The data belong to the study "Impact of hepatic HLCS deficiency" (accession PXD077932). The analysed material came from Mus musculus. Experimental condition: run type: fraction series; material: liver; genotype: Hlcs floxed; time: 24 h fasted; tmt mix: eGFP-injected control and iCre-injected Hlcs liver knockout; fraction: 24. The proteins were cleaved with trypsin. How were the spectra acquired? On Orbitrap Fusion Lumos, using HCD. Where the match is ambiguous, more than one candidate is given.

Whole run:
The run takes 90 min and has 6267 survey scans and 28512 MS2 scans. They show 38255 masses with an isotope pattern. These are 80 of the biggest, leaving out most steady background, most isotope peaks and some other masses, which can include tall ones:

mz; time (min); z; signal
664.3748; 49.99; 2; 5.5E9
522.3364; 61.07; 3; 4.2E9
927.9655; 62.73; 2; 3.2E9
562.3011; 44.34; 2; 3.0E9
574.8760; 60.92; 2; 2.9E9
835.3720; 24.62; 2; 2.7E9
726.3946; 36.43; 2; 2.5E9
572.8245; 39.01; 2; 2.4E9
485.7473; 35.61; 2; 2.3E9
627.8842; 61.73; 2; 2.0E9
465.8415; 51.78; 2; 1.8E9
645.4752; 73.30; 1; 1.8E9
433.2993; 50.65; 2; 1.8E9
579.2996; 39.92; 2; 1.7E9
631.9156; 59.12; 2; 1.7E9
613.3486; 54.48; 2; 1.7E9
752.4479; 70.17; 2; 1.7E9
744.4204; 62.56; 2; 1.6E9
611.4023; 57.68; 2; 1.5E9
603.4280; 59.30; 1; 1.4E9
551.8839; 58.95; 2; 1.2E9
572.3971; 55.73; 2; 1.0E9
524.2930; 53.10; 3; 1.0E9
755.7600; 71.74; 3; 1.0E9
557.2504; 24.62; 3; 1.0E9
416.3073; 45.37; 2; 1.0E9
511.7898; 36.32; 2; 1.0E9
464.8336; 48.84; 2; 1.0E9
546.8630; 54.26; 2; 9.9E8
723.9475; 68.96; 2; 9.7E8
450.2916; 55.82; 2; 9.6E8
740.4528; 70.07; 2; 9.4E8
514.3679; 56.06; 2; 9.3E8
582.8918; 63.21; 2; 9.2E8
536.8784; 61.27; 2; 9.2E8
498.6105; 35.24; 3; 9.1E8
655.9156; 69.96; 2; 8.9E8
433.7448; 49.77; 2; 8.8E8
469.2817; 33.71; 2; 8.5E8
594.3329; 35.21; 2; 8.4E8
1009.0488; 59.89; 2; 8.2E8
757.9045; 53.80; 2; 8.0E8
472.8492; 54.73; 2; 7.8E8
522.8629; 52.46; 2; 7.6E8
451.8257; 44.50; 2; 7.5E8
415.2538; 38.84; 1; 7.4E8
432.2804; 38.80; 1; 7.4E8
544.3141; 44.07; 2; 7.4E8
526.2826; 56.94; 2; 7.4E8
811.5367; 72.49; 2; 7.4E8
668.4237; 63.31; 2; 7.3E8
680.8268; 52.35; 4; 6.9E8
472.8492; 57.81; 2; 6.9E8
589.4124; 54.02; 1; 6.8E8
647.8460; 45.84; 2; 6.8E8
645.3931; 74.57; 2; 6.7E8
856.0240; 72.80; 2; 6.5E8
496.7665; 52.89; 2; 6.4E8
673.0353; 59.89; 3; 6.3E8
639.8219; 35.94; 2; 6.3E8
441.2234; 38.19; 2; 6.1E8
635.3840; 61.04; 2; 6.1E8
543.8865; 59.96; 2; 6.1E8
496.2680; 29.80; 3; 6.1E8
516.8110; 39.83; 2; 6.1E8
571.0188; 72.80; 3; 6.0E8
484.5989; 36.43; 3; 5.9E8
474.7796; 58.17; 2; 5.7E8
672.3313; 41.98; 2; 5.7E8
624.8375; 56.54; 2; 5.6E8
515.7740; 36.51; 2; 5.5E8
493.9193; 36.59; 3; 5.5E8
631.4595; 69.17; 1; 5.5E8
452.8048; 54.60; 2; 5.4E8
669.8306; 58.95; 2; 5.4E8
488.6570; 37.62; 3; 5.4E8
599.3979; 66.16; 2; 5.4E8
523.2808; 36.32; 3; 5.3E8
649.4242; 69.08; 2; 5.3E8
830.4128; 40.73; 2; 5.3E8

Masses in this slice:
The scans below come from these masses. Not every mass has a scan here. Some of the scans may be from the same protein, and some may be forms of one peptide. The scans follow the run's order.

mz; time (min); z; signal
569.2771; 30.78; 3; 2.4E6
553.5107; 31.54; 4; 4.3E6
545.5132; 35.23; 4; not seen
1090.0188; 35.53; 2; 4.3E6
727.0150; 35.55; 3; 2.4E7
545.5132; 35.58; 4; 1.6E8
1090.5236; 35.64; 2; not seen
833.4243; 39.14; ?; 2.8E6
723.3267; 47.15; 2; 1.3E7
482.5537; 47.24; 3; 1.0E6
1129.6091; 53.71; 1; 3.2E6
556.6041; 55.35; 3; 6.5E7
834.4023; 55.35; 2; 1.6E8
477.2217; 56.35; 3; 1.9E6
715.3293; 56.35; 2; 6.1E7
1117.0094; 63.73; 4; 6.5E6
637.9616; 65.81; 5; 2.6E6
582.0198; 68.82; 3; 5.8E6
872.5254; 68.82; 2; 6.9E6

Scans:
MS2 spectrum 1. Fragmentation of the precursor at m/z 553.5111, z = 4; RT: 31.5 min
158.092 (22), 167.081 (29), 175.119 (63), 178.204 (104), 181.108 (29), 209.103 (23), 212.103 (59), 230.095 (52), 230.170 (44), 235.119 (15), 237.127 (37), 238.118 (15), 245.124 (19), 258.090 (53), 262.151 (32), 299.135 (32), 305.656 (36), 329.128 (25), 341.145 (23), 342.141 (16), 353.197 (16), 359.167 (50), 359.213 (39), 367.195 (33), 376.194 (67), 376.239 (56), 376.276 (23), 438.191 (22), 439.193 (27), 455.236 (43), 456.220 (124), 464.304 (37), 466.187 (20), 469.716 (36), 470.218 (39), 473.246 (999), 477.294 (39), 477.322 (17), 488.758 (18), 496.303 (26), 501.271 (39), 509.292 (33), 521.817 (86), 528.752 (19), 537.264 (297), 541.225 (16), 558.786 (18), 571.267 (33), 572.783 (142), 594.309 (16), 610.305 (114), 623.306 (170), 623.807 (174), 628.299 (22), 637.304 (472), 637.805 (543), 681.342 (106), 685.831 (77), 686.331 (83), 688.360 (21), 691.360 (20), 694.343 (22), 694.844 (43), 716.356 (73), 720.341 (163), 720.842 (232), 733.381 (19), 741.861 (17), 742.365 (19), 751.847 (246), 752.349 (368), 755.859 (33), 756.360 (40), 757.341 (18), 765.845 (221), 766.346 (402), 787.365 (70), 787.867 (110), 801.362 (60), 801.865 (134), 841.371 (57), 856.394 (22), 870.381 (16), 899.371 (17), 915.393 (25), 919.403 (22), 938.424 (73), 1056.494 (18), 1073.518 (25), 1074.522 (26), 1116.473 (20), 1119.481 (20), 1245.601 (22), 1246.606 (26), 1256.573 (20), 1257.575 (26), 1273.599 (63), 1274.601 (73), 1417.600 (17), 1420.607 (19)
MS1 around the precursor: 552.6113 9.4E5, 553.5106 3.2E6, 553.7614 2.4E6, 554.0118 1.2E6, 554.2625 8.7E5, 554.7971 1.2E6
Possible sequences:
1) [TMT6plex]-EW[Dioxidation]RPQDAEPC[Carbamidomethyl]AHPNSR 90%
Source protein: Phosphoenolpyruvate carboxykinase, cytosolic [GTP] (Pck1, Q9Z2V4)
Assigned peaks:
158.092,y1-NH3
175.119,y1
181.108,int. AH-CO
209.103,int. AH
212.103,int. PN
230.095,int. PC[Carbamidomethyl]-CO
230.170,intact tag
235.119,int. HP
237.127,y4^2+
245.124,y2-NH3
258.090,int. PC[Carbamidomethyl]
262.151,y2
299.135,int. PNS
305.656,y5^2+
329.128,int. PC[Carbamidomethyl]A
341.145,int. PQD
359.167,y3-NH3
359.213,b1
367.195,b3^2+
376.194,y3
455.236,y4-H2O
456.220,y4-NH3
466.187,int. PC[Carbamidomethyl]AH
469.716,y8^2+
470.218,y8^2+ isotope
473.246,y4
528.752,b6-NH3^2+
537.264,b6^2+
541.225,int. PQDAE
572.783,b7^2+
610.305,y5
628.299,b8-H2O^2+
637.304,b8^2+
637.805,b8^2+ isotope
681.342,y6
685.831,b9^2+
686.331,b9^2+ isotope
716.356,b3-NH3
733.381,b3
765.845,b10^2+
766.346,b10^2+ isotope
801.362,b11^2+
841.371,y7
938.424,y8
1056.494,b6-NH3
1073.518,b6
1074.522,b6 isotope
1245.601,a8
1246.606,a8 isotope
1256.573,b8-NH3
1257.575,b8-NH3 isotope
1273.599,b8
1274.601,b8 isotope

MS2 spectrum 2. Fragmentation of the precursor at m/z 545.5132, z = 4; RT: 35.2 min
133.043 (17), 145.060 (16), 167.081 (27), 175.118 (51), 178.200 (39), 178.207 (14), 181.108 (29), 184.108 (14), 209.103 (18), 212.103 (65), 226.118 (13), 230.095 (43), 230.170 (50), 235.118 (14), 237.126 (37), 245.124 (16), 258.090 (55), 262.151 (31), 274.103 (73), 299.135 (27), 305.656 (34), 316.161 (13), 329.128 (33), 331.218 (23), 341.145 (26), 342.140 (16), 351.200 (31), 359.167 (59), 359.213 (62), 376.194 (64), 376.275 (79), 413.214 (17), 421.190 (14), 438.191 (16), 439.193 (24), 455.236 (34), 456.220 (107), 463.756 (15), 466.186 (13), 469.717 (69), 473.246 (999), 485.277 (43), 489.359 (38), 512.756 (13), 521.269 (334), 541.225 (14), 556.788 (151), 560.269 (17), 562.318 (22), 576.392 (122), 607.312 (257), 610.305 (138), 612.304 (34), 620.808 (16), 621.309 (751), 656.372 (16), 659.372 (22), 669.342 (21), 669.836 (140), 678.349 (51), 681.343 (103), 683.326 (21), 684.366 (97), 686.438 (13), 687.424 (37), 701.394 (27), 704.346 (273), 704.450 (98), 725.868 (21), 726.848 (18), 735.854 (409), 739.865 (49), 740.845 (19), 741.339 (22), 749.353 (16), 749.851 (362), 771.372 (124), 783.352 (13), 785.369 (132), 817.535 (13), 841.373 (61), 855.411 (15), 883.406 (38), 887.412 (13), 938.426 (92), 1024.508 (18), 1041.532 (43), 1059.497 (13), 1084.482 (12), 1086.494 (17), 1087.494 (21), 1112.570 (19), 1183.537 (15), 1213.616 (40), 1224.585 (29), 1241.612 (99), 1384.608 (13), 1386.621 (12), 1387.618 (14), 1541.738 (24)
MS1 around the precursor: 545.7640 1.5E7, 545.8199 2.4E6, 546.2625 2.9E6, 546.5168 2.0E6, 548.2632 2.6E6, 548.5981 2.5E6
Compared with scan 1, the neutral mass is about 31.99 Da lighter. The peaks in common include that scan's y4, y4^2+, y5, y5^2+, y6, y7, y8 and y8^2+. Shifted by that mass, divided by the ion's charge: that scan's b3 to 701.394, b3^2+ to 351.200, b6 to 1041.532, b6^2+ to 521.269, b7^2+ to 556.788.
Possible sequences:
1) [TMT6plex]-EWRPQDAEPC[Carbamidomethyl]AHPNSR 99%
Source protein: Phosphoenolpyruvate carboxykinase, cytosolic [GTP] (Pck1, Q9Z2V4)
Assigned peaks:
133.043,immonium C(cam)
175.118,y1
181.108,int. AH-CO
184.108,int. PN-CO
209.103,int. AH
212.103,int. PN
226.118,int. PQ
230.095,int. PC[Carbamidomethyl]-CO
230.170,intact tag
235.118,int. HP
237.126,y4^2+
245.124,y2-NH3
258.090,int. PC[Carbamidomethyl]
262.151,y2
299.135,int. PNS
305.656,y5^2+
329.128,int. PC[Carbamidomethyl]A
331.218,a1
341.145,int. PQD
351.200,b3^2+
359.167,y3-NH3
359.213,b1
376.194,y3
421.190,y7^2+
455.236,y4-H2O
456.220,y4-NH3
463.756,b5^2+
466.186,int. PC[Carbamidomethyl]AH
469.717,y8^2+
473.246,y4
512.756,b6-NH3^2+
521.269,b6^2+
541.225,int. PQDAE
556.788,b7^2+
610.305,y5
612.304,b8-H2O^2+
621.309,b8^2+
669.836,b9^2+
681.343,y6
684.366,b3-NH3
701.394,b3
740.845,b10-H2O^2+
741.339,b10-NH3^2+
749.851,b10^2+
785.369,b11^2+
841.373,y7
938.426,y8
1024.508,b6-NH3
1041.532,b6
1112.570,b7
1213.616,a8
1224.585,b8-NH3
1241.612,b8

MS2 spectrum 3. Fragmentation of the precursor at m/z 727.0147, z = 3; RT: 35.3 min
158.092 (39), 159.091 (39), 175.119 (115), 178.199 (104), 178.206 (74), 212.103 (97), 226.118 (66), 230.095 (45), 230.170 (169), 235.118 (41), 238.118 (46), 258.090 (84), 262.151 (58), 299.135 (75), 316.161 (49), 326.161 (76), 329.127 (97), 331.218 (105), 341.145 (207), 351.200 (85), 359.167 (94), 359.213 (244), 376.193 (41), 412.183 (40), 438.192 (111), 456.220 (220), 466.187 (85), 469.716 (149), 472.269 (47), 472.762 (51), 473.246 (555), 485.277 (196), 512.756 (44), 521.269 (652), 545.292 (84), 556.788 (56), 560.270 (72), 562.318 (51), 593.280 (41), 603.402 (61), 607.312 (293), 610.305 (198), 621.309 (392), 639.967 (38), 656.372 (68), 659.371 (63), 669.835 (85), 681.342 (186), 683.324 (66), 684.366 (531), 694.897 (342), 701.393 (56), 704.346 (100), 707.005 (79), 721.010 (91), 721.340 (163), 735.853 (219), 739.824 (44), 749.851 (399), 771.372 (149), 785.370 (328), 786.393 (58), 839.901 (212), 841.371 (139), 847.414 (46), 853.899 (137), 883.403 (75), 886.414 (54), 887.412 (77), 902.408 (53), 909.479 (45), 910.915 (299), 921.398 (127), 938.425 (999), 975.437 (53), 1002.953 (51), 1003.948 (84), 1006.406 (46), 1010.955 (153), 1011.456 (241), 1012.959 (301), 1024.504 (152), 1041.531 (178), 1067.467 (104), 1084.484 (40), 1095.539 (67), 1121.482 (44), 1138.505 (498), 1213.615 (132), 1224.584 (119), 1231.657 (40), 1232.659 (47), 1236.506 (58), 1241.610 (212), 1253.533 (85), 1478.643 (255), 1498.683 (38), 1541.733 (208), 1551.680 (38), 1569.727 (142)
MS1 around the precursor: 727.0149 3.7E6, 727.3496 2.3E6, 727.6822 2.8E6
The same neutral mass as scan 2, at another charge and at about the same time. The peaks in common include scan 2's y2, y3, y4, y5, y6, y7, y8 and y8^2+.
Possible sequences:
1) [TMT6plex]-EWRPQDAEPC[Carbamidomethyl]AHPNSR 99%
Source protein: Phosphoenolpyruvate carboxykinase, cytosolic [GTP] (Pck1, Q9Z2V4)
Assigned peaks:
158.092,y1-NH3
159.091,immonium W
175.119,y1
212.103,int. PN
226.118,int. PQ
230.095,int. PC[Carbamidomethyl]-CO
230.170,intact tag
235.118,int. HP
258.090,int. PC[Carbamidomethyl]
262.151,y2
299.135,int. PNS
329.127,int. PC[Carbamidomethyl]A
331.218,a1
341.145,int. PQD
351.200,b3^2+
359.167,y3-NH3
359.213,b1
376.193,y3
412.183,y7-H2O^2+
456.220,y4-NH3
466.187,int. PC[Carbamidomethyl]AH
469.716,y8^2+
473.246,y4
512.756,b6-NH3^2+
521.269,b6^2+
545.292,b2
556.788,b7^2+
593.280,y5-NH3
610.305,y5
621.309,b8^2+
669.835,b9^2+
681.342,y6
684.366,b3-NH3
701.393,b3
721.010,parent-H2O^3+
721.340,parent-NH3^3+
739.824,y13^2+
749.851,b10^2+
785.370,b11^2+
841.371,y7
853.899,b12^2+
909.479,b5-NH3
910.915,y15^2+
921.398,y8-NH3
938.425,y8
1002.953,b15^2+
1024.504,b6-NH3
1041.531,b6
1067.467,y9
1095.539,b7-NH3
1121.482,y10-NH3
1138.505,y10
1213.615,a8
1224.584,b8-NH3
1236.506,y11-NH3
1241.610,b8
1253.533,y11
1478.643,y13
1498.683,b10
1541.733,a11
1569.727,b11

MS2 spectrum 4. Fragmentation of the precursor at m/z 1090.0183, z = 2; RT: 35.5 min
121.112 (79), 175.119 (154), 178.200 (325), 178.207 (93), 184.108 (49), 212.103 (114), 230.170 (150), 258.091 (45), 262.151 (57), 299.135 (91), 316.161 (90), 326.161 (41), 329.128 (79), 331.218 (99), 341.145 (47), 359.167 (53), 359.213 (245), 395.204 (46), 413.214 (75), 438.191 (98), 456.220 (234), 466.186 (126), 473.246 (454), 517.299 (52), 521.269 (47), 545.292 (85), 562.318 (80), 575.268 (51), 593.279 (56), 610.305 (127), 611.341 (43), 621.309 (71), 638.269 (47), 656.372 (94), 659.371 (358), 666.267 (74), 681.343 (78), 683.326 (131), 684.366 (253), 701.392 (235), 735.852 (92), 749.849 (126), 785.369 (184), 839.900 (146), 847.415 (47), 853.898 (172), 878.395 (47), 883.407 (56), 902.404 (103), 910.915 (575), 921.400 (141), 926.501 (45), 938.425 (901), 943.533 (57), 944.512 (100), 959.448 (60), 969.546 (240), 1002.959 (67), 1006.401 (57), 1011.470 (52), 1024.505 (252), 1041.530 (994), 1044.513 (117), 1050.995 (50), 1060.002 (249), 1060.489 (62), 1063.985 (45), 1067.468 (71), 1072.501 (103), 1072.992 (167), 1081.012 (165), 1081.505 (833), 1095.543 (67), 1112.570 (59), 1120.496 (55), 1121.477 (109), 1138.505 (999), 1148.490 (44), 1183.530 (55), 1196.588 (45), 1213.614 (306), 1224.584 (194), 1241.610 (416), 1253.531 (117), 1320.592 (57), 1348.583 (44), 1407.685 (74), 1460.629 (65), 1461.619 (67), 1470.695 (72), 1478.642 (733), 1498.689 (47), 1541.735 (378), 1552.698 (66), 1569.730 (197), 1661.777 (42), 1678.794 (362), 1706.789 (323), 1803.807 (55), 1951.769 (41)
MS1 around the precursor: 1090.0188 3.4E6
Same neutral mass as scan 3, at another charge and at about the same time. The peaks in common include that scan's y5, y6, y8, y9, y10, y11, y13 and y15^2+.
Possible sequences:
1) [TMT6plex]-EWRPQDAEPC[Carbamidomethyl]AHPNSR 99%
Source protein: Phosphoenolpyruvate carboxykinase, cytosolic [GTP] (Pck1, Q9Z2V4)
Assigned peaks:
175.119,y1
184.108,int. PN-CO
212.103,int. PN
230.170,intact tag
258.091,int. PC[Carbamidomethyl]
262.151,y2
299.135,int. PNS
329.128,int. PC[Carbamidomethyl]A
331.218,a1
341.145,int. PQD
359.167,y3-NH3
359.213,b1
456.220,y4-NH3
466.186,int. PC[Carbamidomethyl]AH
473.246,y4
517.299,a2
545.292,b2
593.279,y5-NH3
610.305,y5
621.309,b8^2+
681.343,y6
684.366,b3-NH3
701.392,b3
749.849,b10^2+
785.369,b11^2+
853.898,b12^2+
902.404,y15-NH3^2+
910.915,y15^2+
921.400,y8-NH3
926.501,b5
938.425,y8
959.448,b14^2+
1002.959,b15^2+
1024.505,b6-NH3
1041.530,b6
1067.468,y9
1081.012,parent-H2O^2+
1081.505,parent-NH3^2+
1095.543,b7-NH3
1112.570,b7
1120.496,y10-H2O
1121.477,y10-NH3
1138.505,y10
1213.614,a8
1224.584,b8-NH3
1241.610,b8
1253.531,y11
1460.629,y13-H2O
1461.619,y13-NH3
1470.695,a10
1478.642,y13
1498.689,b10
1541.735,a11
1552.698,b11-NH3
1569.730,b11
1678.794,a12
1706.789,b12
1803.807,y15-NH3

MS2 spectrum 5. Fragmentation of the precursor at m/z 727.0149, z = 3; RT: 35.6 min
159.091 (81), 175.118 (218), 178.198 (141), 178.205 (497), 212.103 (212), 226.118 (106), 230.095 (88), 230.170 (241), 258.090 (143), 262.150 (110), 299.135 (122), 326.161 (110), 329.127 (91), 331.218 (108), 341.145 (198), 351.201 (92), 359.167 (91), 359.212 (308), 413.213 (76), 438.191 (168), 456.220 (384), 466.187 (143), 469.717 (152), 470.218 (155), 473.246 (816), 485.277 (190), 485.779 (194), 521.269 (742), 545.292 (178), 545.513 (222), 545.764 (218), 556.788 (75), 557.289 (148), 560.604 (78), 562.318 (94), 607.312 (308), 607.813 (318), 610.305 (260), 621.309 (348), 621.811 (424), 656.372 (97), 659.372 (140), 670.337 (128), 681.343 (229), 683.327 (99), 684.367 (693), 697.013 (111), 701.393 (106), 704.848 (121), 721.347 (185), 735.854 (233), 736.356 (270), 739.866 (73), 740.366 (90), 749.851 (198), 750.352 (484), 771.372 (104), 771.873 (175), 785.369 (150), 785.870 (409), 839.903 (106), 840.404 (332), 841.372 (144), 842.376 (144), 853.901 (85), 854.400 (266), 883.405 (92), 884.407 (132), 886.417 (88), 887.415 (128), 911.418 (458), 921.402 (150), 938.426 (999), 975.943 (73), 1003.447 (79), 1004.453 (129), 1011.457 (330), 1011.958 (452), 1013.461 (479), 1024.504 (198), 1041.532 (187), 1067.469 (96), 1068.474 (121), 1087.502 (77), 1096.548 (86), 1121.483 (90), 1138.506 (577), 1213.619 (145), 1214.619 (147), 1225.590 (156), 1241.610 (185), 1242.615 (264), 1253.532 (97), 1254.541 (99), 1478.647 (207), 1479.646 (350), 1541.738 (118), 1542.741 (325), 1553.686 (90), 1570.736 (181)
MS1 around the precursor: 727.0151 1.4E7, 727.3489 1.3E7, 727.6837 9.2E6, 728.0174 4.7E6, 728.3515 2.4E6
The same precursor as scan 3 and at about the same time. The peaks in common include that scan's y6, y7, y8, y8^2+, y9, y10, y11 and y13.
Possible sequences:
1) [TMT6plex]-EWRPQDAEPC[Carbamidomethyl]AHPNSR 99%
Source protein: Phosphoenolpyruvate carboxykinase, cytosolic [GTP] (Pck1, Q9Z2V4)
Assigned peaks:
159.091,immonium W
175.118,y1
212.103,int. PN
226.118,int. PQ
230.095,int. PC[Carbamidomethyl]-CO
230.170,intact tag
258.090,int. PC[Carbamidomethyl]
262.150,y2
299.135,int. PNS
329.127,int. PC[Carbamidomethyl]A
331.218,a1
341.145,int. PQD
351.201,b3^2+
359.167,y3-NH3
359.212,b1
456.220,y4-NH3
466.187,int. PC[Carbamidomethyl]AH
469.717,y8^2+
470.218,y8^2+ isotope
473.246,y4
521.269,b6^2+
545.292,b2
556.788,b7^2+
610.305,y5
621.309,b8^2+
621.811,b8^2+ isotope
681.343,y6
684.367,b3-NH3
701.393,b3
749.851,b10^2+
785.369,b11^2+
841.372,y7
842.376,y7 isotope
853.901,b12^2+
921.402,y8-NH3
938.426,y8
1024.504,b6-NH3
1041.532,b6
1067.469,y9
1068.474,y9 isotope
1121.483,y10-NH3
1138.506,y10
1213.619,a8
1214.619,a8 isotope
1241.610,b8
1242.615,b8 isotope
1253.532,y11
1254.541,y11 isotope
1478.647,y13
1479.646,y13 isotope

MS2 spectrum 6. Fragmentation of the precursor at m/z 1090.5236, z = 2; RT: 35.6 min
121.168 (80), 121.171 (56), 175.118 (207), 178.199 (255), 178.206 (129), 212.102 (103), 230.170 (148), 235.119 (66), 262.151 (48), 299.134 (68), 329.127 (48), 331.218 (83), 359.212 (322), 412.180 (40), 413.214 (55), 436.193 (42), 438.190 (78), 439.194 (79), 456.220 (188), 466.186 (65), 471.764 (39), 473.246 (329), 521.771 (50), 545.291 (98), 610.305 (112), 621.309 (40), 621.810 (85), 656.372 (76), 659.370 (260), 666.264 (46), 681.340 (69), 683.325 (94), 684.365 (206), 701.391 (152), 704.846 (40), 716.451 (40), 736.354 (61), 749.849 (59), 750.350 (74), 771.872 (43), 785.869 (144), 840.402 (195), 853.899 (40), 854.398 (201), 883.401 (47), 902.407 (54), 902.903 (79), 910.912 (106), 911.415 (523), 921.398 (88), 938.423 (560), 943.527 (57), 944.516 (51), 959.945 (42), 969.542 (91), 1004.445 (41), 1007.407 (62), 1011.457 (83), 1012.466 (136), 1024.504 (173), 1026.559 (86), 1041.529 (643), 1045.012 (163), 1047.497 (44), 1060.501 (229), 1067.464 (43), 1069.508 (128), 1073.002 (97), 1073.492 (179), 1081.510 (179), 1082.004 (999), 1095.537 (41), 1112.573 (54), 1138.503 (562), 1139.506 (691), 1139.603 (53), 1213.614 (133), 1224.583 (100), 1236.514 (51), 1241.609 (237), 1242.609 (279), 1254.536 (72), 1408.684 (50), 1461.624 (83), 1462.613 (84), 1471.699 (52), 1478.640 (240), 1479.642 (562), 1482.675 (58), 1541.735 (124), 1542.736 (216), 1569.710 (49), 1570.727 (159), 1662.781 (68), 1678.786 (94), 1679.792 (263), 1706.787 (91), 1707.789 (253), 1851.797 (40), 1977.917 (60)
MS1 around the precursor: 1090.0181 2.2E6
Possible sequences:
1) [TMT6plex]-EWRPQDAEPC[Carbamidomethyl]AHPNSR at M+1 99%
Source protein: Phosphoenolpyruvate carboxykinase, cytosolic [GTP] (Pck1, Q9Z2V4)
Assigned peaks:
175.118,y1
230.170,intact tag
262.151,y2
299.134,int. PNS
329.127,int. PC[Carbamidomethyl]A
331.218,a1
359.212,b1
412.180,int. PQDA
436.193,int. HPNS
456.220,y4-NH3
466.186,int. PC[Carbamidomethyl]AH
473.246,y4
545.291,b2
610.305,y5
621.309,b8^2+
621.810,b8^2+ isotope
681.340,y6
684.365,b3-NH3
701.391,b3
749.849,b10^2+
750.350,b10^2+ isotope
853.899,b12^2+
854.398,b12^2+ isotope
902.407,y15-NH3^2+
902.903,y15-NH3^2+ isotope
910.912,y15^2+
911.415,y15^2+ isotope
921.398,y8-NH3
938.423,y8
1024.504,b6-NH3
1041.529,b6
1067.464,y9
1081.510,parent-NH3^2+
1082.004,parent-NH3^2+ isotope
1095.537,b7-NH3
1112.573,b7
1138.503,y10
1139.506,y10 isotope
1213.614,a8
1224.583,b8-NH3
1236.514,y11-NH3
1241.609,b8
1242.609,b8 isotope
1461.624,y13-NH3
1478.640,y13
1479.642,y13 isotope
1678.786,a12
1679.792,a12 isotope
1706.787,b12
1707.789,b12 isotope

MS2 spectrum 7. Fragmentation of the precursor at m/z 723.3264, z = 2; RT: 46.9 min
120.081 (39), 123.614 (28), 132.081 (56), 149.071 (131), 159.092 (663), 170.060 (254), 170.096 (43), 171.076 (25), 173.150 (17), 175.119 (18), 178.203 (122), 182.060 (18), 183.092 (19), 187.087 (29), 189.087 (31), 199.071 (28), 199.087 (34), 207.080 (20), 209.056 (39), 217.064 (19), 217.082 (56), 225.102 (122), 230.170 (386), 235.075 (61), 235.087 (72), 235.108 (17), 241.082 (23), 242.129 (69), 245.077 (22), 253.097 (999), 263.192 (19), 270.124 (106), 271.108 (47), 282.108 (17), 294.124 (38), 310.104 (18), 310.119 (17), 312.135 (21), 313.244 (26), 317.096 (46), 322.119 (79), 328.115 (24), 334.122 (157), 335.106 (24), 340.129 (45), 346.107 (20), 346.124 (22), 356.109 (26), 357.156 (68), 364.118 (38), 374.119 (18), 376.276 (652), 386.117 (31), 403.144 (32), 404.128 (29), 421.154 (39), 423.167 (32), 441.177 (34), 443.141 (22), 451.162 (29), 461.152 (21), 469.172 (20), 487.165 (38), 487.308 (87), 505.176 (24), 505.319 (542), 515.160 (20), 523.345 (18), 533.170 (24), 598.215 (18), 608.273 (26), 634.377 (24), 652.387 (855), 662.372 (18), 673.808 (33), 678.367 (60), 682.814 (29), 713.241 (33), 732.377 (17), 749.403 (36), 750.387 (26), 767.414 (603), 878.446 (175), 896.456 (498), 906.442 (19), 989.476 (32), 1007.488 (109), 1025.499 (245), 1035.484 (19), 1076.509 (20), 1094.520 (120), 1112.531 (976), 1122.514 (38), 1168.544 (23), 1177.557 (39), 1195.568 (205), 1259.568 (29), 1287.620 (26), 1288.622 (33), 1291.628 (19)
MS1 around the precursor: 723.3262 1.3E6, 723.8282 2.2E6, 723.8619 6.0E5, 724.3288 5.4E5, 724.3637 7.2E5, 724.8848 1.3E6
Possible sequences:
1) WM[Oxidation]SEEDFEK[TMT6plex] 99%
Source protein: Phosphoenolpyruvate carboxykinase, cytosolic [GTP] (Pck1, Q9Z2V4)
Assigned peaks:
120.081,immonium F
159.092,immonium W
189.087,int. SE-CO
199.071,int. SE-H2O
207.080,int. M[Oxidation]S-CO
217.064,int. M[Oxidation]S-H2O
217.082,int. SE
230.170,intact tag
235.075,int. M[Oxidation]S
245.077,int. ED
270.124,b2-CH4SO
328.115,int. SEE-H2O
334.122,b2
346.107,int. M[Oxidation]SE-H2O
346.124,int. SEE
356.109,int. EED-H2O
357.156,b3-CH4SO
364.118,int. M[Oxidation]SE
374.119,int. EED
376.276,y1
403.144,b3-H2O
421.154,b3
461.152,int. SEED
487.308,y2-H2O
505.319,y2
634.377,y3-H2O
652.387,y3
749.403,y4-H2O
750.387,y4-NH3
767.414,y4
878.446,y5-H2O
896.456,y5
1007.488,y6-H2O
1025.499,y6
1094.520,y7-H2O
1112.531,y7
1195.568,y8-CH4SO
1259.568,y8

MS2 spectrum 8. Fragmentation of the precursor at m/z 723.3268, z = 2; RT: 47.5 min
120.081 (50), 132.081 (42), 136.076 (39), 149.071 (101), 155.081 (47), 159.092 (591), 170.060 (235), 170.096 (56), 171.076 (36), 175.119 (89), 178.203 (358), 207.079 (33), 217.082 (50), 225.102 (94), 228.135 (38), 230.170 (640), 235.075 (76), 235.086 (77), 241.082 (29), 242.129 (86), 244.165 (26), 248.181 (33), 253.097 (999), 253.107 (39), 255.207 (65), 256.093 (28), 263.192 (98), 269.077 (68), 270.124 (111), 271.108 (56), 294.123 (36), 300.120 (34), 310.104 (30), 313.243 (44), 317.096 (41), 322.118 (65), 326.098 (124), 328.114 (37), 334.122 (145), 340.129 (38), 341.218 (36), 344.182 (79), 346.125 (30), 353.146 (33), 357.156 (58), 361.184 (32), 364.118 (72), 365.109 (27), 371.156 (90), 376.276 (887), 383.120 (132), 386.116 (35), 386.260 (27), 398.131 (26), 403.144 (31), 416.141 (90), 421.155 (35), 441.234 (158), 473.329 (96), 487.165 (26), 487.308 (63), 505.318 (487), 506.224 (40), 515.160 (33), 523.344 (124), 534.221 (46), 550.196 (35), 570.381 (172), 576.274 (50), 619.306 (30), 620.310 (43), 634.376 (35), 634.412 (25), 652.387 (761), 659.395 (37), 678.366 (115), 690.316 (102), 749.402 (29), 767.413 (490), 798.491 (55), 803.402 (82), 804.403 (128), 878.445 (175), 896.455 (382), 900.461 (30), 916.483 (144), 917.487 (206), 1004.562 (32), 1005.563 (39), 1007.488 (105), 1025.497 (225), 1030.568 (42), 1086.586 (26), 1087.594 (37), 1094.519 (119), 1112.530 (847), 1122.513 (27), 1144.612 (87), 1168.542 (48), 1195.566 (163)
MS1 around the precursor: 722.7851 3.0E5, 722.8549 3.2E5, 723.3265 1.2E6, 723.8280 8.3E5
The same precursor as scan 7. Shared peaks include that scan's b3, y1, y2, y3, y4, y5, y6 and y7.
Possible sequences:
1) WM[Oxidation]SEEDFEK[TMT6plex] 99%
Source protein: Phosphoenolpyruvate carboxykinase, cytosolic [GTP] (Pck1, Q9Z2V4)
Assigned peaks:
120.081,immonium F
159.092,immonium W
207.079,int. M[Oxidation]S-CO
217.082,int. SE
230.170,intact tag
235.075,int. M[Oxidation]S
270.124,b2-CH4SO
328.114,int. SEE-H2O
334.122,b2
346.125,int. SEE
357.156,b3-CH4SO
364.118,int. M[Oxidation]SE
376.276,y1
403.144,b3-H2O
421.155,b3
487.308,y2-H2O
505.318,y2
550.196,b4
634.376,y3-H2O
652.387,y3
749.402,y4-H2O
767.413,y4
878.445,y5-H2O
896.455,y5
1007.488,y6-H2O
1025.497,y6
1094.519,y7-H2O
1112.530,y7
1195.566,y8-CH4SO

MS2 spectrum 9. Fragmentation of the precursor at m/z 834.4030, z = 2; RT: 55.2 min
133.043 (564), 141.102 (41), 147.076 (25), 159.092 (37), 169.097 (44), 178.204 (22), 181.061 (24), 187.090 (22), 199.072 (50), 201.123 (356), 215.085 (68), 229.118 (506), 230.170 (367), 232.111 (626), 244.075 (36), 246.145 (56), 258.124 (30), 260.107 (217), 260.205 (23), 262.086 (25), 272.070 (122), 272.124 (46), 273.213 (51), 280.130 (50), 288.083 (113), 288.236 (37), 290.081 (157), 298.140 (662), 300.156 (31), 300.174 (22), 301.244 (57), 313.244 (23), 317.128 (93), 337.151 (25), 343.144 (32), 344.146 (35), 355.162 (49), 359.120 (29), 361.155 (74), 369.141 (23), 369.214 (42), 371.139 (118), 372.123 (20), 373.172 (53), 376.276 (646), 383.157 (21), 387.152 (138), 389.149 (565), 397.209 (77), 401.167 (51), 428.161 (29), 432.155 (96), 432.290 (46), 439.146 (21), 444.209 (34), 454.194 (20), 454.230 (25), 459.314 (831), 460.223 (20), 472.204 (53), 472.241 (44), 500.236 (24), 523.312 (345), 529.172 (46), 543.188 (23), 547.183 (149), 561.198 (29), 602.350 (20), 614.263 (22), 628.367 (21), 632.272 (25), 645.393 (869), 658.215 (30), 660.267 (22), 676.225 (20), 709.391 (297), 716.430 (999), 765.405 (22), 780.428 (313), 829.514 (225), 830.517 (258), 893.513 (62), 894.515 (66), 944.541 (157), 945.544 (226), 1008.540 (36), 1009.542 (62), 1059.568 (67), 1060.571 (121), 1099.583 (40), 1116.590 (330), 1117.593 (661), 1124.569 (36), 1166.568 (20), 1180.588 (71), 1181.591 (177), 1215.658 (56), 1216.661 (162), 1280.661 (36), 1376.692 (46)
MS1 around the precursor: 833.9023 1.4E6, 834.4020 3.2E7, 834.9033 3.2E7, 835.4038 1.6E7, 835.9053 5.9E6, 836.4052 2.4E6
Possible sequences:
1) VEC[Carbamidomethyl]VGDDIAWM[Oxidation]K[TMT6plex] 99%
Source protein: Phosphoenolpyruvate carboxykinase, cytosolic [GTP] (Pck1, Q9Z2V4)
Assigned peaks:
133.043,immonium C(cam)
159.092,immonium W
201.123,a2
229.118,b2
230.170,intact tag
272.124,int. VGD
288.083,int. GDD
300.156,int. DIA
317.128,int. C[Carbamidomethyl]VG
344.146,int. DDI
361.155,a3
371.139,b3-H2O
376.276,y1
387.152,int. VGDD
389.149,b3
401.167,int. GDDI
432.155,int. C[Carbamidomethyl]VGD
459.314,y2-CH4SO
523.312,y2
632.272,a6
645.393,y3-CH4SO
660.267,b6
709.391,y3
716.430,y4-CH4SO
780.428,y4
829.514,y5-CH4SO
893.513,y5
894.515,y5 isotope
944.541,y6-CH4SO
1008.540,y6
1059.568,y7-CH4SO
1116.590,y8-CH4SO
1180.588,y8
1215.658,y9-CH4SO

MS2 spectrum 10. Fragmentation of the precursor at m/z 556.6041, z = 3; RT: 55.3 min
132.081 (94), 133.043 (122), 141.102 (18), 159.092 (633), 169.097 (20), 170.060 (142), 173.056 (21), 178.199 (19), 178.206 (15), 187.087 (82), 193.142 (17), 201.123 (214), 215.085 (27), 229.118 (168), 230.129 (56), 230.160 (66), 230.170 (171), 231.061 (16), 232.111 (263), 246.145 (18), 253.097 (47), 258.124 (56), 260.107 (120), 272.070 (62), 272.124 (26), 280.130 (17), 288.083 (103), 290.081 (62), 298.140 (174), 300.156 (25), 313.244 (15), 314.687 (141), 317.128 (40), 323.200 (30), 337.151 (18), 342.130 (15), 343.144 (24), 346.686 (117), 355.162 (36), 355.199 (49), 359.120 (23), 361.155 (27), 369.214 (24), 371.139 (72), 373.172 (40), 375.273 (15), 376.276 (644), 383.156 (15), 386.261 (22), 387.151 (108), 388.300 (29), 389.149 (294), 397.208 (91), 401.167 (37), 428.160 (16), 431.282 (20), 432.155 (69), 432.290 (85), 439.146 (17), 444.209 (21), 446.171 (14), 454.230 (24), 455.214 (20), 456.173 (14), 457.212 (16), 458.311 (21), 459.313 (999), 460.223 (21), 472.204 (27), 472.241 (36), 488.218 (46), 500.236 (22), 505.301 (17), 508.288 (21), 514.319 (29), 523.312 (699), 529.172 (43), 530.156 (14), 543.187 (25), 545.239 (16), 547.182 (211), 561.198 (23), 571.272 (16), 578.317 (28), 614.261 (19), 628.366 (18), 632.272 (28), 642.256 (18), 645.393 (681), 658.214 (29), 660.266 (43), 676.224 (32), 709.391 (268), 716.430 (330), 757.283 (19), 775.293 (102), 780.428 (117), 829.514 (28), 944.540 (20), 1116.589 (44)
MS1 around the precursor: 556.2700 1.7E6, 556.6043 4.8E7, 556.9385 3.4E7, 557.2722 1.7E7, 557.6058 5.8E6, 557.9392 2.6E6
Same neutral mass as scan 9, in a different charge state and at about the same time. Recurring here: that scan's b2, b3, b6, y1, y2, y3 and y4.
Possible sequences:
1) VEC[Carbamidomethyl]VGDDIAWM[Oxidation]K[TMT6plex] 99%
Source protein: Phosphoenolpyruvate carboxykinase, cytosolic [GTP] (Pck1, Q9Z2V4)
Assigned peaks:
133.043,immonium C(cam)
159.092,immonium W
201.123,a2
229.118,b2
230.170,intact tag
272.124,int. VGD
288.083,int. GDD
300.156,int. DIA
317.128,int. C[Carbamidomethyl]VG
323.200,y3-CH4SO^2+
346.686,y3-NH3^2+
355.199,y3^2+
361.155,a3
371.139,b3-H2O
376.276,y1
387.151,int. VGDD
389.149,b3
401.167,int. GDDI
432.155,int. C[Carbamidomethyl]VGD
446.171,int. EC[Carbamidomethyl]VG
459.313,y2-CH4SO
460.223,a4
488.218,b4
505.301,y2-H2O
523.312,y2
545.239,b5
632.272,a6
642.256,b6-H2O
645.393,y3-CH4SO
660.266,b6
709.391,y3
716.430,y4-CH4SO
757.283,b7-H2O
775.293,b7
780.428,y4
829.514,y5-CH4SO
944.540,y6-CH4SO
1116.589,y8-CH4SO

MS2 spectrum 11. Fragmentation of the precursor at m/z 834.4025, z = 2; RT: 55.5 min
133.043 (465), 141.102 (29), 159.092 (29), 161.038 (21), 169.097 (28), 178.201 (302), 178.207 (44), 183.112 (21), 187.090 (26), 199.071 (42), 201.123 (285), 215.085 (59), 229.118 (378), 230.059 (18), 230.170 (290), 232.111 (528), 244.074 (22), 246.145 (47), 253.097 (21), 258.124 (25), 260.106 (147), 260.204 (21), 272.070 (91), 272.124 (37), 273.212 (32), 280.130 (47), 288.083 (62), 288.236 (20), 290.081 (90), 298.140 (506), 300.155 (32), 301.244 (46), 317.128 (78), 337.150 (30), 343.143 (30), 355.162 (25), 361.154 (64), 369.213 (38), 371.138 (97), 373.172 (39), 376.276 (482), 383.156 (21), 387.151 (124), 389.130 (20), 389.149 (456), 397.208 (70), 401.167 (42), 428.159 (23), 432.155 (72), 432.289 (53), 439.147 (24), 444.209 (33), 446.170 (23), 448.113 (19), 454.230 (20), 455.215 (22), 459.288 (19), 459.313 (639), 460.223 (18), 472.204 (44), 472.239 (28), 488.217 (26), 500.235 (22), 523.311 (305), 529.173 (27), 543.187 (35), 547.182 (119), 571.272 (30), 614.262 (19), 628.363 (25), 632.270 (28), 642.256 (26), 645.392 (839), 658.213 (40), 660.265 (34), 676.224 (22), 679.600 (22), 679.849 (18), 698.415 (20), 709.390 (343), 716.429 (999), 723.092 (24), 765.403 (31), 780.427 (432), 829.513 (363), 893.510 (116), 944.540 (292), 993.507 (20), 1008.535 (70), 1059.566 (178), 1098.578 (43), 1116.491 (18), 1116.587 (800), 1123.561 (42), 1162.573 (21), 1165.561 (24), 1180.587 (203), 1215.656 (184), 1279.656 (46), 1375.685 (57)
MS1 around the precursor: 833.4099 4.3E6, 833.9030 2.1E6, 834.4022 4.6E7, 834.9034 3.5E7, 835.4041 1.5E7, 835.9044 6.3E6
Same neutral mass as scan 10, at another charge and at about the same time. Recurring here: that scan's b2, b3, b4, b6, y1, y2, y3 and y4.
Possible sequences:
1) VEC[Carbamidomethyl]VGDDIAWM[Oxidation]K[TMT6plex] 99%
Source protein: Phosphoenolpyruvate carboxykinase, cytosolic [GTP] (Pck1, Q9Z2V4)
Assigned peaks:
133.043,immonium C(cam)
159.092,immonium W
201.123,a2
229.118,b2
230.170,intact tag
272.124,int. VGD
288.083,int. GDD
300.155,int. DIA
317.128,int. C[Carbamidomethyl]VG
361.154,a3
371.138,b3-H2O
376.276,y1
387.151,int. VGDD
389.149,b3
401.167,int. GDDI
432.155,int. C[Carbamidomethyl]VGD
446.170,int. EC[Carbamidomethyl]VG
459.313,y2-CH4SO
460.223,a4
488.217,b4
523.311,y2
632.270,a6
642.256,b6-H2O
645.392,y3-CH4SO
660.265,b6
709.390,y3
716.429,y4-CH4SO
780.427,y4
829.513,y5-CH4SO
893.510,y5
944.540,y6-CH4SO
1008.535,y6
1059.566,y7-CH4SO
1116.587,y8-CH4SO
1123.561,y7
1162.573,y8-H2O
1180.587,y8
1215.656,y9-CH4SO
1279.656,y9
1375.685,y10-CH4SO

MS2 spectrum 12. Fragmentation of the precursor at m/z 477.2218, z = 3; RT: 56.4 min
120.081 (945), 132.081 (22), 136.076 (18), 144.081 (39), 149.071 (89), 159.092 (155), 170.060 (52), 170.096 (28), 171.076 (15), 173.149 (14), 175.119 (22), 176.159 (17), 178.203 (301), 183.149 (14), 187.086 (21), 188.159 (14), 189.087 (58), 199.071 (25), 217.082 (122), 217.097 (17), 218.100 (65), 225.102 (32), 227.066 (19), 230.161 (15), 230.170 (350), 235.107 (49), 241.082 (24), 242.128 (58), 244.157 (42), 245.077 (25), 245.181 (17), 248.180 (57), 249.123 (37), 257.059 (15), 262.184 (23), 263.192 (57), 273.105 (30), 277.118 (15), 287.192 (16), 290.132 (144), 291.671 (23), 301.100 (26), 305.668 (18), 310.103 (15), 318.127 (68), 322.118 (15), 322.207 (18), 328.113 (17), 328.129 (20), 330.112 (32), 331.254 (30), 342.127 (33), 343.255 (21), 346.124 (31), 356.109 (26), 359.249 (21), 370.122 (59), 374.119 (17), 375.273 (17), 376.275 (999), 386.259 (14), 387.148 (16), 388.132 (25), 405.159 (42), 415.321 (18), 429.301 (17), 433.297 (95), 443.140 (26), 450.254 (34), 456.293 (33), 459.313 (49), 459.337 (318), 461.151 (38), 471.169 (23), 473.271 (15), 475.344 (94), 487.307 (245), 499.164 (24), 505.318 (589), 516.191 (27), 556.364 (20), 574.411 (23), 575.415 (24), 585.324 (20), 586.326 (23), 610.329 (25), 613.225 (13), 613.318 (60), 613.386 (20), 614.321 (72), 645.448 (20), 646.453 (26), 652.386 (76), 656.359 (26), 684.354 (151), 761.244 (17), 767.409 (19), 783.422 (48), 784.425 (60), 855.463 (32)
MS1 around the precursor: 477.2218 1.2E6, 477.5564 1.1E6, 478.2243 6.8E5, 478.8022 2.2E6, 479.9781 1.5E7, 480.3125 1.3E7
Compared with scan 7, the neutral mass is about 15.99 Da lighter. Shared peaks include scan 7's y1, y2, y3 and y4. Moved by the same mass: scan 7's b2 to 318.127, b3 to 405.159.
Possible sequences:
1) WMSEEDFEK[TMT6plex] 99%
Source protein: Phosphoenolpyruvate carboxykinase, cytosolic [GTP] (Pck1, Q9Z2V4)
Assigned peaks:
120.081,immonium F
159.092,immonium W
189.087,int. SE-CO
199.071,int. SE-H2O
217.082,int. SE
227.066,int. ED-H2O
230.170,intact tag
244.157,y2-H2O^2+
245.077,int. ED
249.123,int. FE-CO
277.118,int. FE
290.132,a2
318.127,b2
328.113,int. SEE-H2O
346.124,int. SEE
356.109,int. EED-H2O
359.249,y1-NH3
374.119,int. EED
376.275,y1
387.148,b3-H2O
405.159,b3
461.151,int. SEED
487.307,y2-H2O
505.318,y2
516.191,b4-H2O
652.386,y3
767.409,y4

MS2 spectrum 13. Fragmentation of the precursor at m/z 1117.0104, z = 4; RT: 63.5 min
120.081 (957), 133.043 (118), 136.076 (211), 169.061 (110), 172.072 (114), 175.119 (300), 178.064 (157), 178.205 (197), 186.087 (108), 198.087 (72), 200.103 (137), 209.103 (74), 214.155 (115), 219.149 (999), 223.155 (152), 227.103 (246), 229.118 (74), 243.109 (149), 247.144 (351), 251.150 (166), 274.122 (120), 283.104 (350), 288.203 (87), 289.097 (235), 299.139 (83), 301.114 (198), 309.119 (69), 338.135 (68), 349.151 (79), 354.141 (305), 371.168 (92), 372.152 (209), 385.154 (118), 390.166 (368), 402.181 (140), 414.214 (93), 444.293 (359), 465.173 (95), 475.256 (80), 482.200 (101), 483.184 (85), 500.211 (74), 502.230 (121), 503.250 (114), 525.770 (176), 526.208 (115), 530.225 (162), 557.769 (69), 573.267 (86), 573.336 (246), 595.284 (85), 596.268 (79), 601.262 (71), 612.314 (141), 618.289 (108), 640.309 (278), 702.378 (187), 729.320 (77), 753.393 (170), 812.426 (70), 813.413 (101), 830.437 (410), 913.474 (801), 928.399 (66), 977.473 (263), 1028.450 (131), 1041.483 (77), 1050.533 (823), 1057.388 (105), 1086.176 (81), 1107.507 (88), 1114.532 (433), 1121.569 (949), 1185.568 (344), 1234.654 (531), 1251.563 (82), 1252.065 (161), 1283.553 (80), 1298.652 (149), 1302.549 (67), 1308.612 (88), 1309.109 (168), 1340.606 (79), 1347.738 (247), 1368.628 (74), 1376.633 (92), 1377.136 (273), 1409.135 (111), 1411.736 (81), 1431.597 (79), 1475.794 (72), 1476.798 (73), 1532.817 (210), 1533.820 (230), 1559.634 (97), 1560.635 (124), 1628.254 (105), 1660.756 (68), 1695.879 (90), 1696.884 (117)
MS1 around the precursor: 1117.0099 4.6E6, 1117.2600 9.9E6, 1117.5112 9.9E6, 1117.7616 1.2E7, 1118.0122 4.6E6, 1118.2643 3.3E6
Possible sequences:
1) FVEGNAQLC[Carbamidomethyl]QPEYIHIC[Carbamidomethyl]DGSEEEYGQLLAHM[Oxidation]QEEGVIR 90%
Source protein: Phosphoenolpyruvate carboxykinase, cytosolic [GTP] (Pck1, Q9Z2V4)
Assigned peaks:
120.081,immonium F
133.043,immonium C(cam)
136.076,immonium Y
175.119,y1
219.149,a2
243.109,int. GNA
247.144,b2
283.104,int. EGN-H2O
288.203,y2
301.114,int. EGN
349.151,int. YGQ
371.168,int. GNAQ
372.152,int. EGNA
390.166,int. PEY
402.181,int. QLC[Carbamidomethyl]
414.214,int. YIH
444.293,y4
503.250,int. PEYI
525.770,y9-CH4SO^2+
526.208,int. HIC[Carbamidomethyl]D
530.225,b5-NH3
557.769,y9^2+
573.336,y5
601.262,b6-NH3
618.289,b6
640.309,int. PEYIH
702.378,y6
729.320,b7-NH3
753.393,int. PEYIHI
812.426,y7-H2O
813.413,y7-NH3
830.437,y7
913.474,y8-CH4SO
977.473,y8
1050.533,y9-CH4SO
1114.532,y9
1121.569,y10-CH4SO
1185.568,y10
1234.654,y11-CH4SO
1251.563,y22-CH4SO^2+
1252.065,y22-CH4SO^2+ isotope
1283.553,y22^2+
1298.652,y11
1347.738,y12-CH4SO
1411.736,y12
1475.794,y13-CH4SO
1476.798,y13-CH4SO isotope
1532.817,y14-CH4SO
1533.820,y14-CH4SO isotope
1695.879,y15-CH4SO
1696.884,y15-CH4SO isotope

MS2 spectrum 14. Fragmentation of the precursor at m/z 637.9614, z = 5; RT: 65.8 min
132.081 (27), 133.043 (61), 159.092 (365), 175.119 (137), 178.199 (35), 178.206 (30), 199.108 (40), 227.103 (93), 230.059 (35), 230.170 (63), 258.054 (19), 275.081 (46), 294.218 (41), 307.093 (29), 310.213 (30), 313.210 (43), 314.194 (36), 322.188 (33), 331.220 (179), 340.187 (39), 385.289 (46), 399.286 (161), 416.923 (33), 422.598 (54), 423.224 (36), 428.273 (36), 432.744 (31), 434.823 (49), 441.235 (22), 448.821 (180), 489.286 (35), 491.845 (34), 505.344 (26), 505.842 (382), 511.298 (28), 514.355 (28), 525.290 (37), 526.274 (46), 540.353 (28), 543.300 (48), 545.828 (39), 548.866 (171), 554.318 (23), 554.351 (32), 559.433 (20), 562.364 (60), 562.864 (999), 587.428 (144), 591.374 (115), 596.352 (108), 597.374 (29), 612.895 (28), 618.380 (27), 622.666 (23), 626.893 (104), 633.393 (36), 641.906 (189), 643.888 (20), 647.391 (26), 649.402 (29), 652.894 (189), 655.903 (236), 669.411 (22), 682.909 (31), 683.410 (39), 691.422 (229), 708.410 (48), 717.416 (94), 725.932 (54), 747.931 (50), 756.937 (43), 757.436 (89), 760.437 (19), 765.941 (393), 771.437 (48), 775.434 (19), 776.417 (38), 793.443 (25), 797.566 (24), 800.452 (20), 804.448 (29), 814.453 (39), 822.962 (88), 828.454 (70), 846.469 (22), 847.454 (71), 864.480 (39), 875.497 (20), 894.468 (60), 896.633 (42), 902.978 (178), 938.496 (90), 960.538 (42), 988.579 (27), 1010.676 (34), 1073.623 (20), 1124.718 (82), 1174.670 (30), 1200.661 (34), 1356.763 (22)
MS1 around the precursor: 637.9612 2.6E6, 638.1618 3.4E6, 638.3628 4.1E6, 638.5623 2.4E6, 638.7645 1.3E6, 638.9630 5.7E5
Possible sequences:
1) [TMT6plex]-K[TMT6plex]PLVNNWAC[Carbamidomethyl]NPELTLIAHLPDRR 99%
Source protein: Phosphoenolpyruvate carboxykinase, cytosolic [GTP] (Pck1, Q9Z2V4)
Assigned peaks:
133.043,immonium C(cam)
159.092,immonium W
175.119,y1
199.108,int. PE-CO
227.103,int. PE
230.170,intact tag
275.081,int. C[Carbamidomethyl]N
294.218,b1^2+
310.213,int. PLV
313.210,y2-H2O
314.194,y2-NH3
322.188,int. IAH
331.220,y2
340.187,int. PEL
399.286,b3^2+
432.744,y7^2+
441.235,int. PELT
448.821,b4^2+
489.286,y8^2+
505.842,b5^2+
525.290,y4-H2O
526.274,y4-NH3
543.300,y4
545.828,y9^2+
554.318,int. PELTL
554.351,b6-NH3^2+
559.433,a1
562.864,b6^2+
587.428,b1
596.352,y10^2+
643.888,y11-H2O^2+
647.391,b7-NH3^2+
652.894,y11^2+
655.903,b7^2+
682.909,b8-NH3^2+
683.410,b8-NH3^2+ isotope
691.422,b8^2+
708.410,y12-H2O^2+
717.416,y12^2+
756.937,y13-H2O^2+
765.941,y13^2+
771.437,b9^2+
775.434,y6-H2O
776.417,y6-NH3
793.443,y6
797.566,b3
814.453,y14-NH3^2+
822.962,y14^2+
828.454,b10^2+
846.469,y7-H2O
847.454,y7-NH3
864.480,y7
894.468,y15-NH3^2+
896.633,b4
902.978,y15^2+
938.496,y16^2+
960.538,y8-NH3
1010.676,b5
1073.623,y9-NH3
1124.718,b6
1174.670,y10-NH3

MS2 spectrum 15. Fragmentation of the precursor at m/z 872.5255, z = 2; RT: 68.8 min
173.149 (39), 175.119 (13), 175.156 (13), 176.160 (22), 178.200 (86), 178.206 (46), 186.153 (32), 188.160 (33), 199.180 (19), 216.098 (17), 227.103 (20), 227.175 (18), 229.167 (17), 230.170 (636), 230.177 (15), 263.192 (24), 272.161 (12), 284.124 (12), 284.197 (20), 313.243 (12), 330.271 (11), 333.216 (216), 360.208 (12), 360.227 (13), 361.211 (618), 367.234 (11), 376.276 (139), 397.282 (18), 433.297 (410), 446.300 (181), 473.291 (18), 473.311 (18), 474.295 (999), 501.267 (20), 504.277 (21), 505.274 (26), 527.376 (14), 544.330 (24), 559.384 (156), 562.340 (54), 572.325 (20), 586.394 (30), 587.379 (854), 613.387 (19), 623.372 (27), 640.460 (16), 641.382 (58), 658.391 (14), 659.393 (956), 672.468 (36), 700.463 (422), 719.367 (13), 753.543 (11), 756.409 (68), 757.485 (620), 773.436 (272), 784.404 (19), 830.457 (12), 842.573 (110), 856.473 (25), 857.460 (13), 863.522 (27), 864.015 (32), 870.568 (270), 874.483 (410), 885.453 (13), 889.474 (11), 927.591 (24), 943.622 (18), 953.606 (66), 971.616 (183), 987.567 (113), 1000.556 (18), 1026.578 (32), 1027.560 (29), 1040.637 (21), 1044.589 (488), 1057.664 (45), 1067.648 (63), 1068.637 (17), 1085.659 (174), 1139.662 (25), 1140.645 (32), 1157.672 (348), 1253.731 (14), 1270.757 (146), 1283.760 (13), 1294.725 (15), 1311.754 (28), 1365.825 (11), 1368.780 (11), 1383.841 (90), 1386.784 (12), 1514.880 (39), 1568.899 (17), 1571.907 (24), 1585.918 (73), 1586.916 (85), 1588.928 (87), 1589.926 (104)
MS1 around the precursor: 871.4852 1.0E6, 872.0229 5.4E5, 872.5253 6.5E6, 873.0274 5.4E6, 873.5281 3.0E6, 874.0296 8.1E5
Possible sequences:
1) [TMT6plex]-MLILGITNPEGK[TMT6plex] 99%
Source protein: Phosphoenolpyruvate carboxykinase, cytosolic [GTP] (Pck1, Q9Z2V4)
Assigned peaks:
199.180,int. LI-CO
216.098,int. TN
227.103,int. PE
227.175,int. LI
230.170,intact tag
272.161,int. GIT
284.124,int. PEG
284.197,int. ILG
333.216,a1
361.211,b1
376.276,y1
397.282,int. LILG
433.297,y2
446.300,a2
474.295,b2
544.330,y3-H2O
559.384,a3
562.340,y3
587.379,b3
641.382,y4-H2O
659.393,y4
672.468,a4
700.463,b4
756.409,y5-NH3
757.485,b5
773.436,y5
842.573,a6
856.473,y6-H2O
857.460,y6-NH3
863.522,parent-H2O^2+
864.015,parent-NH3^2+
870.568,b6
874.483,y6
943.622,a7
953.606,b7-H2O
971.616,b7
987.567,y7
1026.578,y8-H2O
1027.560,y8-NH3
1044.589,y8
1057.664,a8
1067.648,b8-H2O
1068.637,b8-NH3
1085.659,b8
1139.662,y9-H2O
1140.645,y9-NH3
1157.672,y9
1253.731,y10-NH3
1270.757,y10
1283.760,a10
1294.725,b10-NH3
1311.754,b10
1365.825,y11-H2O
1368.780,b11
1383.841,y11

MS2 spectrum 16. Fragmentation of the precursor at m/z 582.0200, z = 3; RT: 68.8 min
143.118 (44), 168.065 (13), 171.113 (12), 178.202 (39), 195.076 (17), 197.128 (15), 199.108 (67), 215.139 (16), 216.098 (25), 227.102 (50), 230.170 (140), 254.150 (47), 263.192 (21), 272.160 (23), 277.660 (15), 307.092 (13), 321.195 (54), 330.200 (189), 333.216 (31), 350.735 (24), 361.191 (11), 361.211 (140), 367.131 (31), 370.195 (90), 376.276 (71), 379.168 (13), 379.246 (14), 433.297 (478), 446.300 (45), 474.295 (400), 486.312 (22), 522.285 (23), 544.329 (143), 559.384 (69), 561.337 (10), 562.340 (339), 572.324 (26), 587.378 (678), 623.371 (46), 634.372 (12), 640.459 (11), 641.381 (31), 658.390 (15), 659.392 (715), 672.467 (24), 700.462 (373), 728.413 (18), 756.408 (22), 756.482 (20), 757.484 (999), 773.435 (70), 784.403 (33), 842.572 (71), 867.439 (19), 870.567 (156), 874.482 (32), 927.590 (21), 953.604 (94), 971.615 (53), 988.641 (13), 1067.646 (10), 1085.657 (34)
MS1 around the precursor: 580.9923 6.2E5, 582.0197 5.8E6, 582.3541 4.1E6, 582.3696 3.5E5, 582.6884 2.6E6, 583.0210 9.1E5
The same neutral mass as scan 15, at another charge and at about the same time. Recurring here: scan 15's b7, b8, y1, y2, y3, y4, y5 and y6.
Possible sequences:
1) [TMT6plex]-MLILGITNPEGK[TMT6plex] 99%
Source protein: Phosphoenolpyruvate carboxykinase, cytosolic [GTP] (Pck1, Q9Z2V4)
Assigned peaks:
143.118,int. LG-CO
171.113,int. LG
197.128,int. IT-H2O
199.108,int. PE-CO
215.139,int. IT
216.098,int. TN
227.102,int. PE
230.170,intact tag
254.150,int. GIT-H2O
272.160,int. GIT
321.195,y4-H2O^2+
330.200,y4^2+
333.216,a1
361.211,b1
376.276,y1
433.297,y2
446.300,a2
474.295,b2
544.329,y3-H2O
559.384,a3
562.340,y3
587.378,b3
641.381,y4-H2O
659.392,y4
672.467,a4
700.462,b4
756.408,y5-NH3
757.484,b5
773.435,y5
842.572,a6
870.567,b6
874.482,y6
953.604,b7-H2O
971.615,b7
1067.646,b8-H2O
1085.657,b8

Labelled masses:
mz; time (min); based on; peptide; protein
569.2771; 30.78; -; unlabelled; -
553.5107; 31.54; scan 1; [TMT6plex]-EW[Dioxidation]RPQDAEPC[Carbamidomethyl]AHPNSR; Pck1
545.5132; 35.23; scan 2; [TMT6plex]-EWRPQDAEPC[Carbamidomethyl]AHPNSR; Pck1
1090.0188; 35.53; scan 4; [TMT6plex]-EWRPQDAEPC[Carbamidomethyl]AHPNSR; Pck1
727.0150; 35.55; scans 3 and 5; [TMT6plex]-EWRPQDAEPC[Carbamidomethyl]AHPNSR; Pck1
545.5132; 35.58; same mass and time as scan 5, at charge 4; [TMT6plex]-EWRPQDAEPC[Carbamidomethyl]AHPNSR; Pck1
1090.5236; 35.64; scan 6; [TMT6plex]-EWRPQDAEPC[Carbamidomethyl]AHPNSR at M+1; Pck1
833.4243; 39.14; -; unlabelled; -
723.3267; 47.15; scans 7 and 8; WM[Oxidation]SEEDFEK[TMT6plex]; Pck1
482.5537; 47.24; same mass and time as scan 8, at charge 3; WM[Oxidation]SEEDFEK[TMT6plex]; Pck1
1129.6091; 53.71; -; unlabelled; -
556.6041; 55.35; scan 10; VEC[Carbamidomethyl]VGDDIAWM[Oxidation]K[TMT6plex]; Pck1
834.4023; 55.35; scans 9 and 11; VEC[Carbamidomethyl]VGDDIAWM[Oxidation]K[TMT6plex]; Pck1
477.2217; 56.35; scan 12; WMSEEDFEK[TMT6plex]; Pck1
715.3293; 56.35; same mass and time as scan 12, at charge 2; WMSEEDFEK[TMT6plex]; Pck1
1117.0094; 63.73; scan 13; FVEGNAQLC[Carbamidomethyl]QPEYIHIC[Carbamidomethyl]DGSEEEYGQLLAHM[Oxidation]QEEGVIR; Pck1
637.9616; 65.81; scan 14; [TMT6plex]-K[TMT6plex]PLVNNWAC[Carbamidomethyl]NPELTLIAHLPDRR; Pck1
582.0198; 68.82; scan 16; [TMT6plex]-MLILGITNPEGK[TMT6plex]; Pck1
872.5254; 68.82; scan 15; [TMT6plex]-MLILGITNPEGK[TMT6plex]; Pck1

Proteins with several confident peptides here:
- Scans 1, 2, 3, 4, 5, 6, 7, 8, 9, 10, 11, 12, 13, 14, 15 and 16: 6 peptides of Phosphoenolpyruvate carboxykinase, cytosolic [GTP] (Pck1, Q9Z2V4). These scans cover residues 30-67, 116-124, 204-226, 265-276, 305-316 and 390-405 of its 622 residues.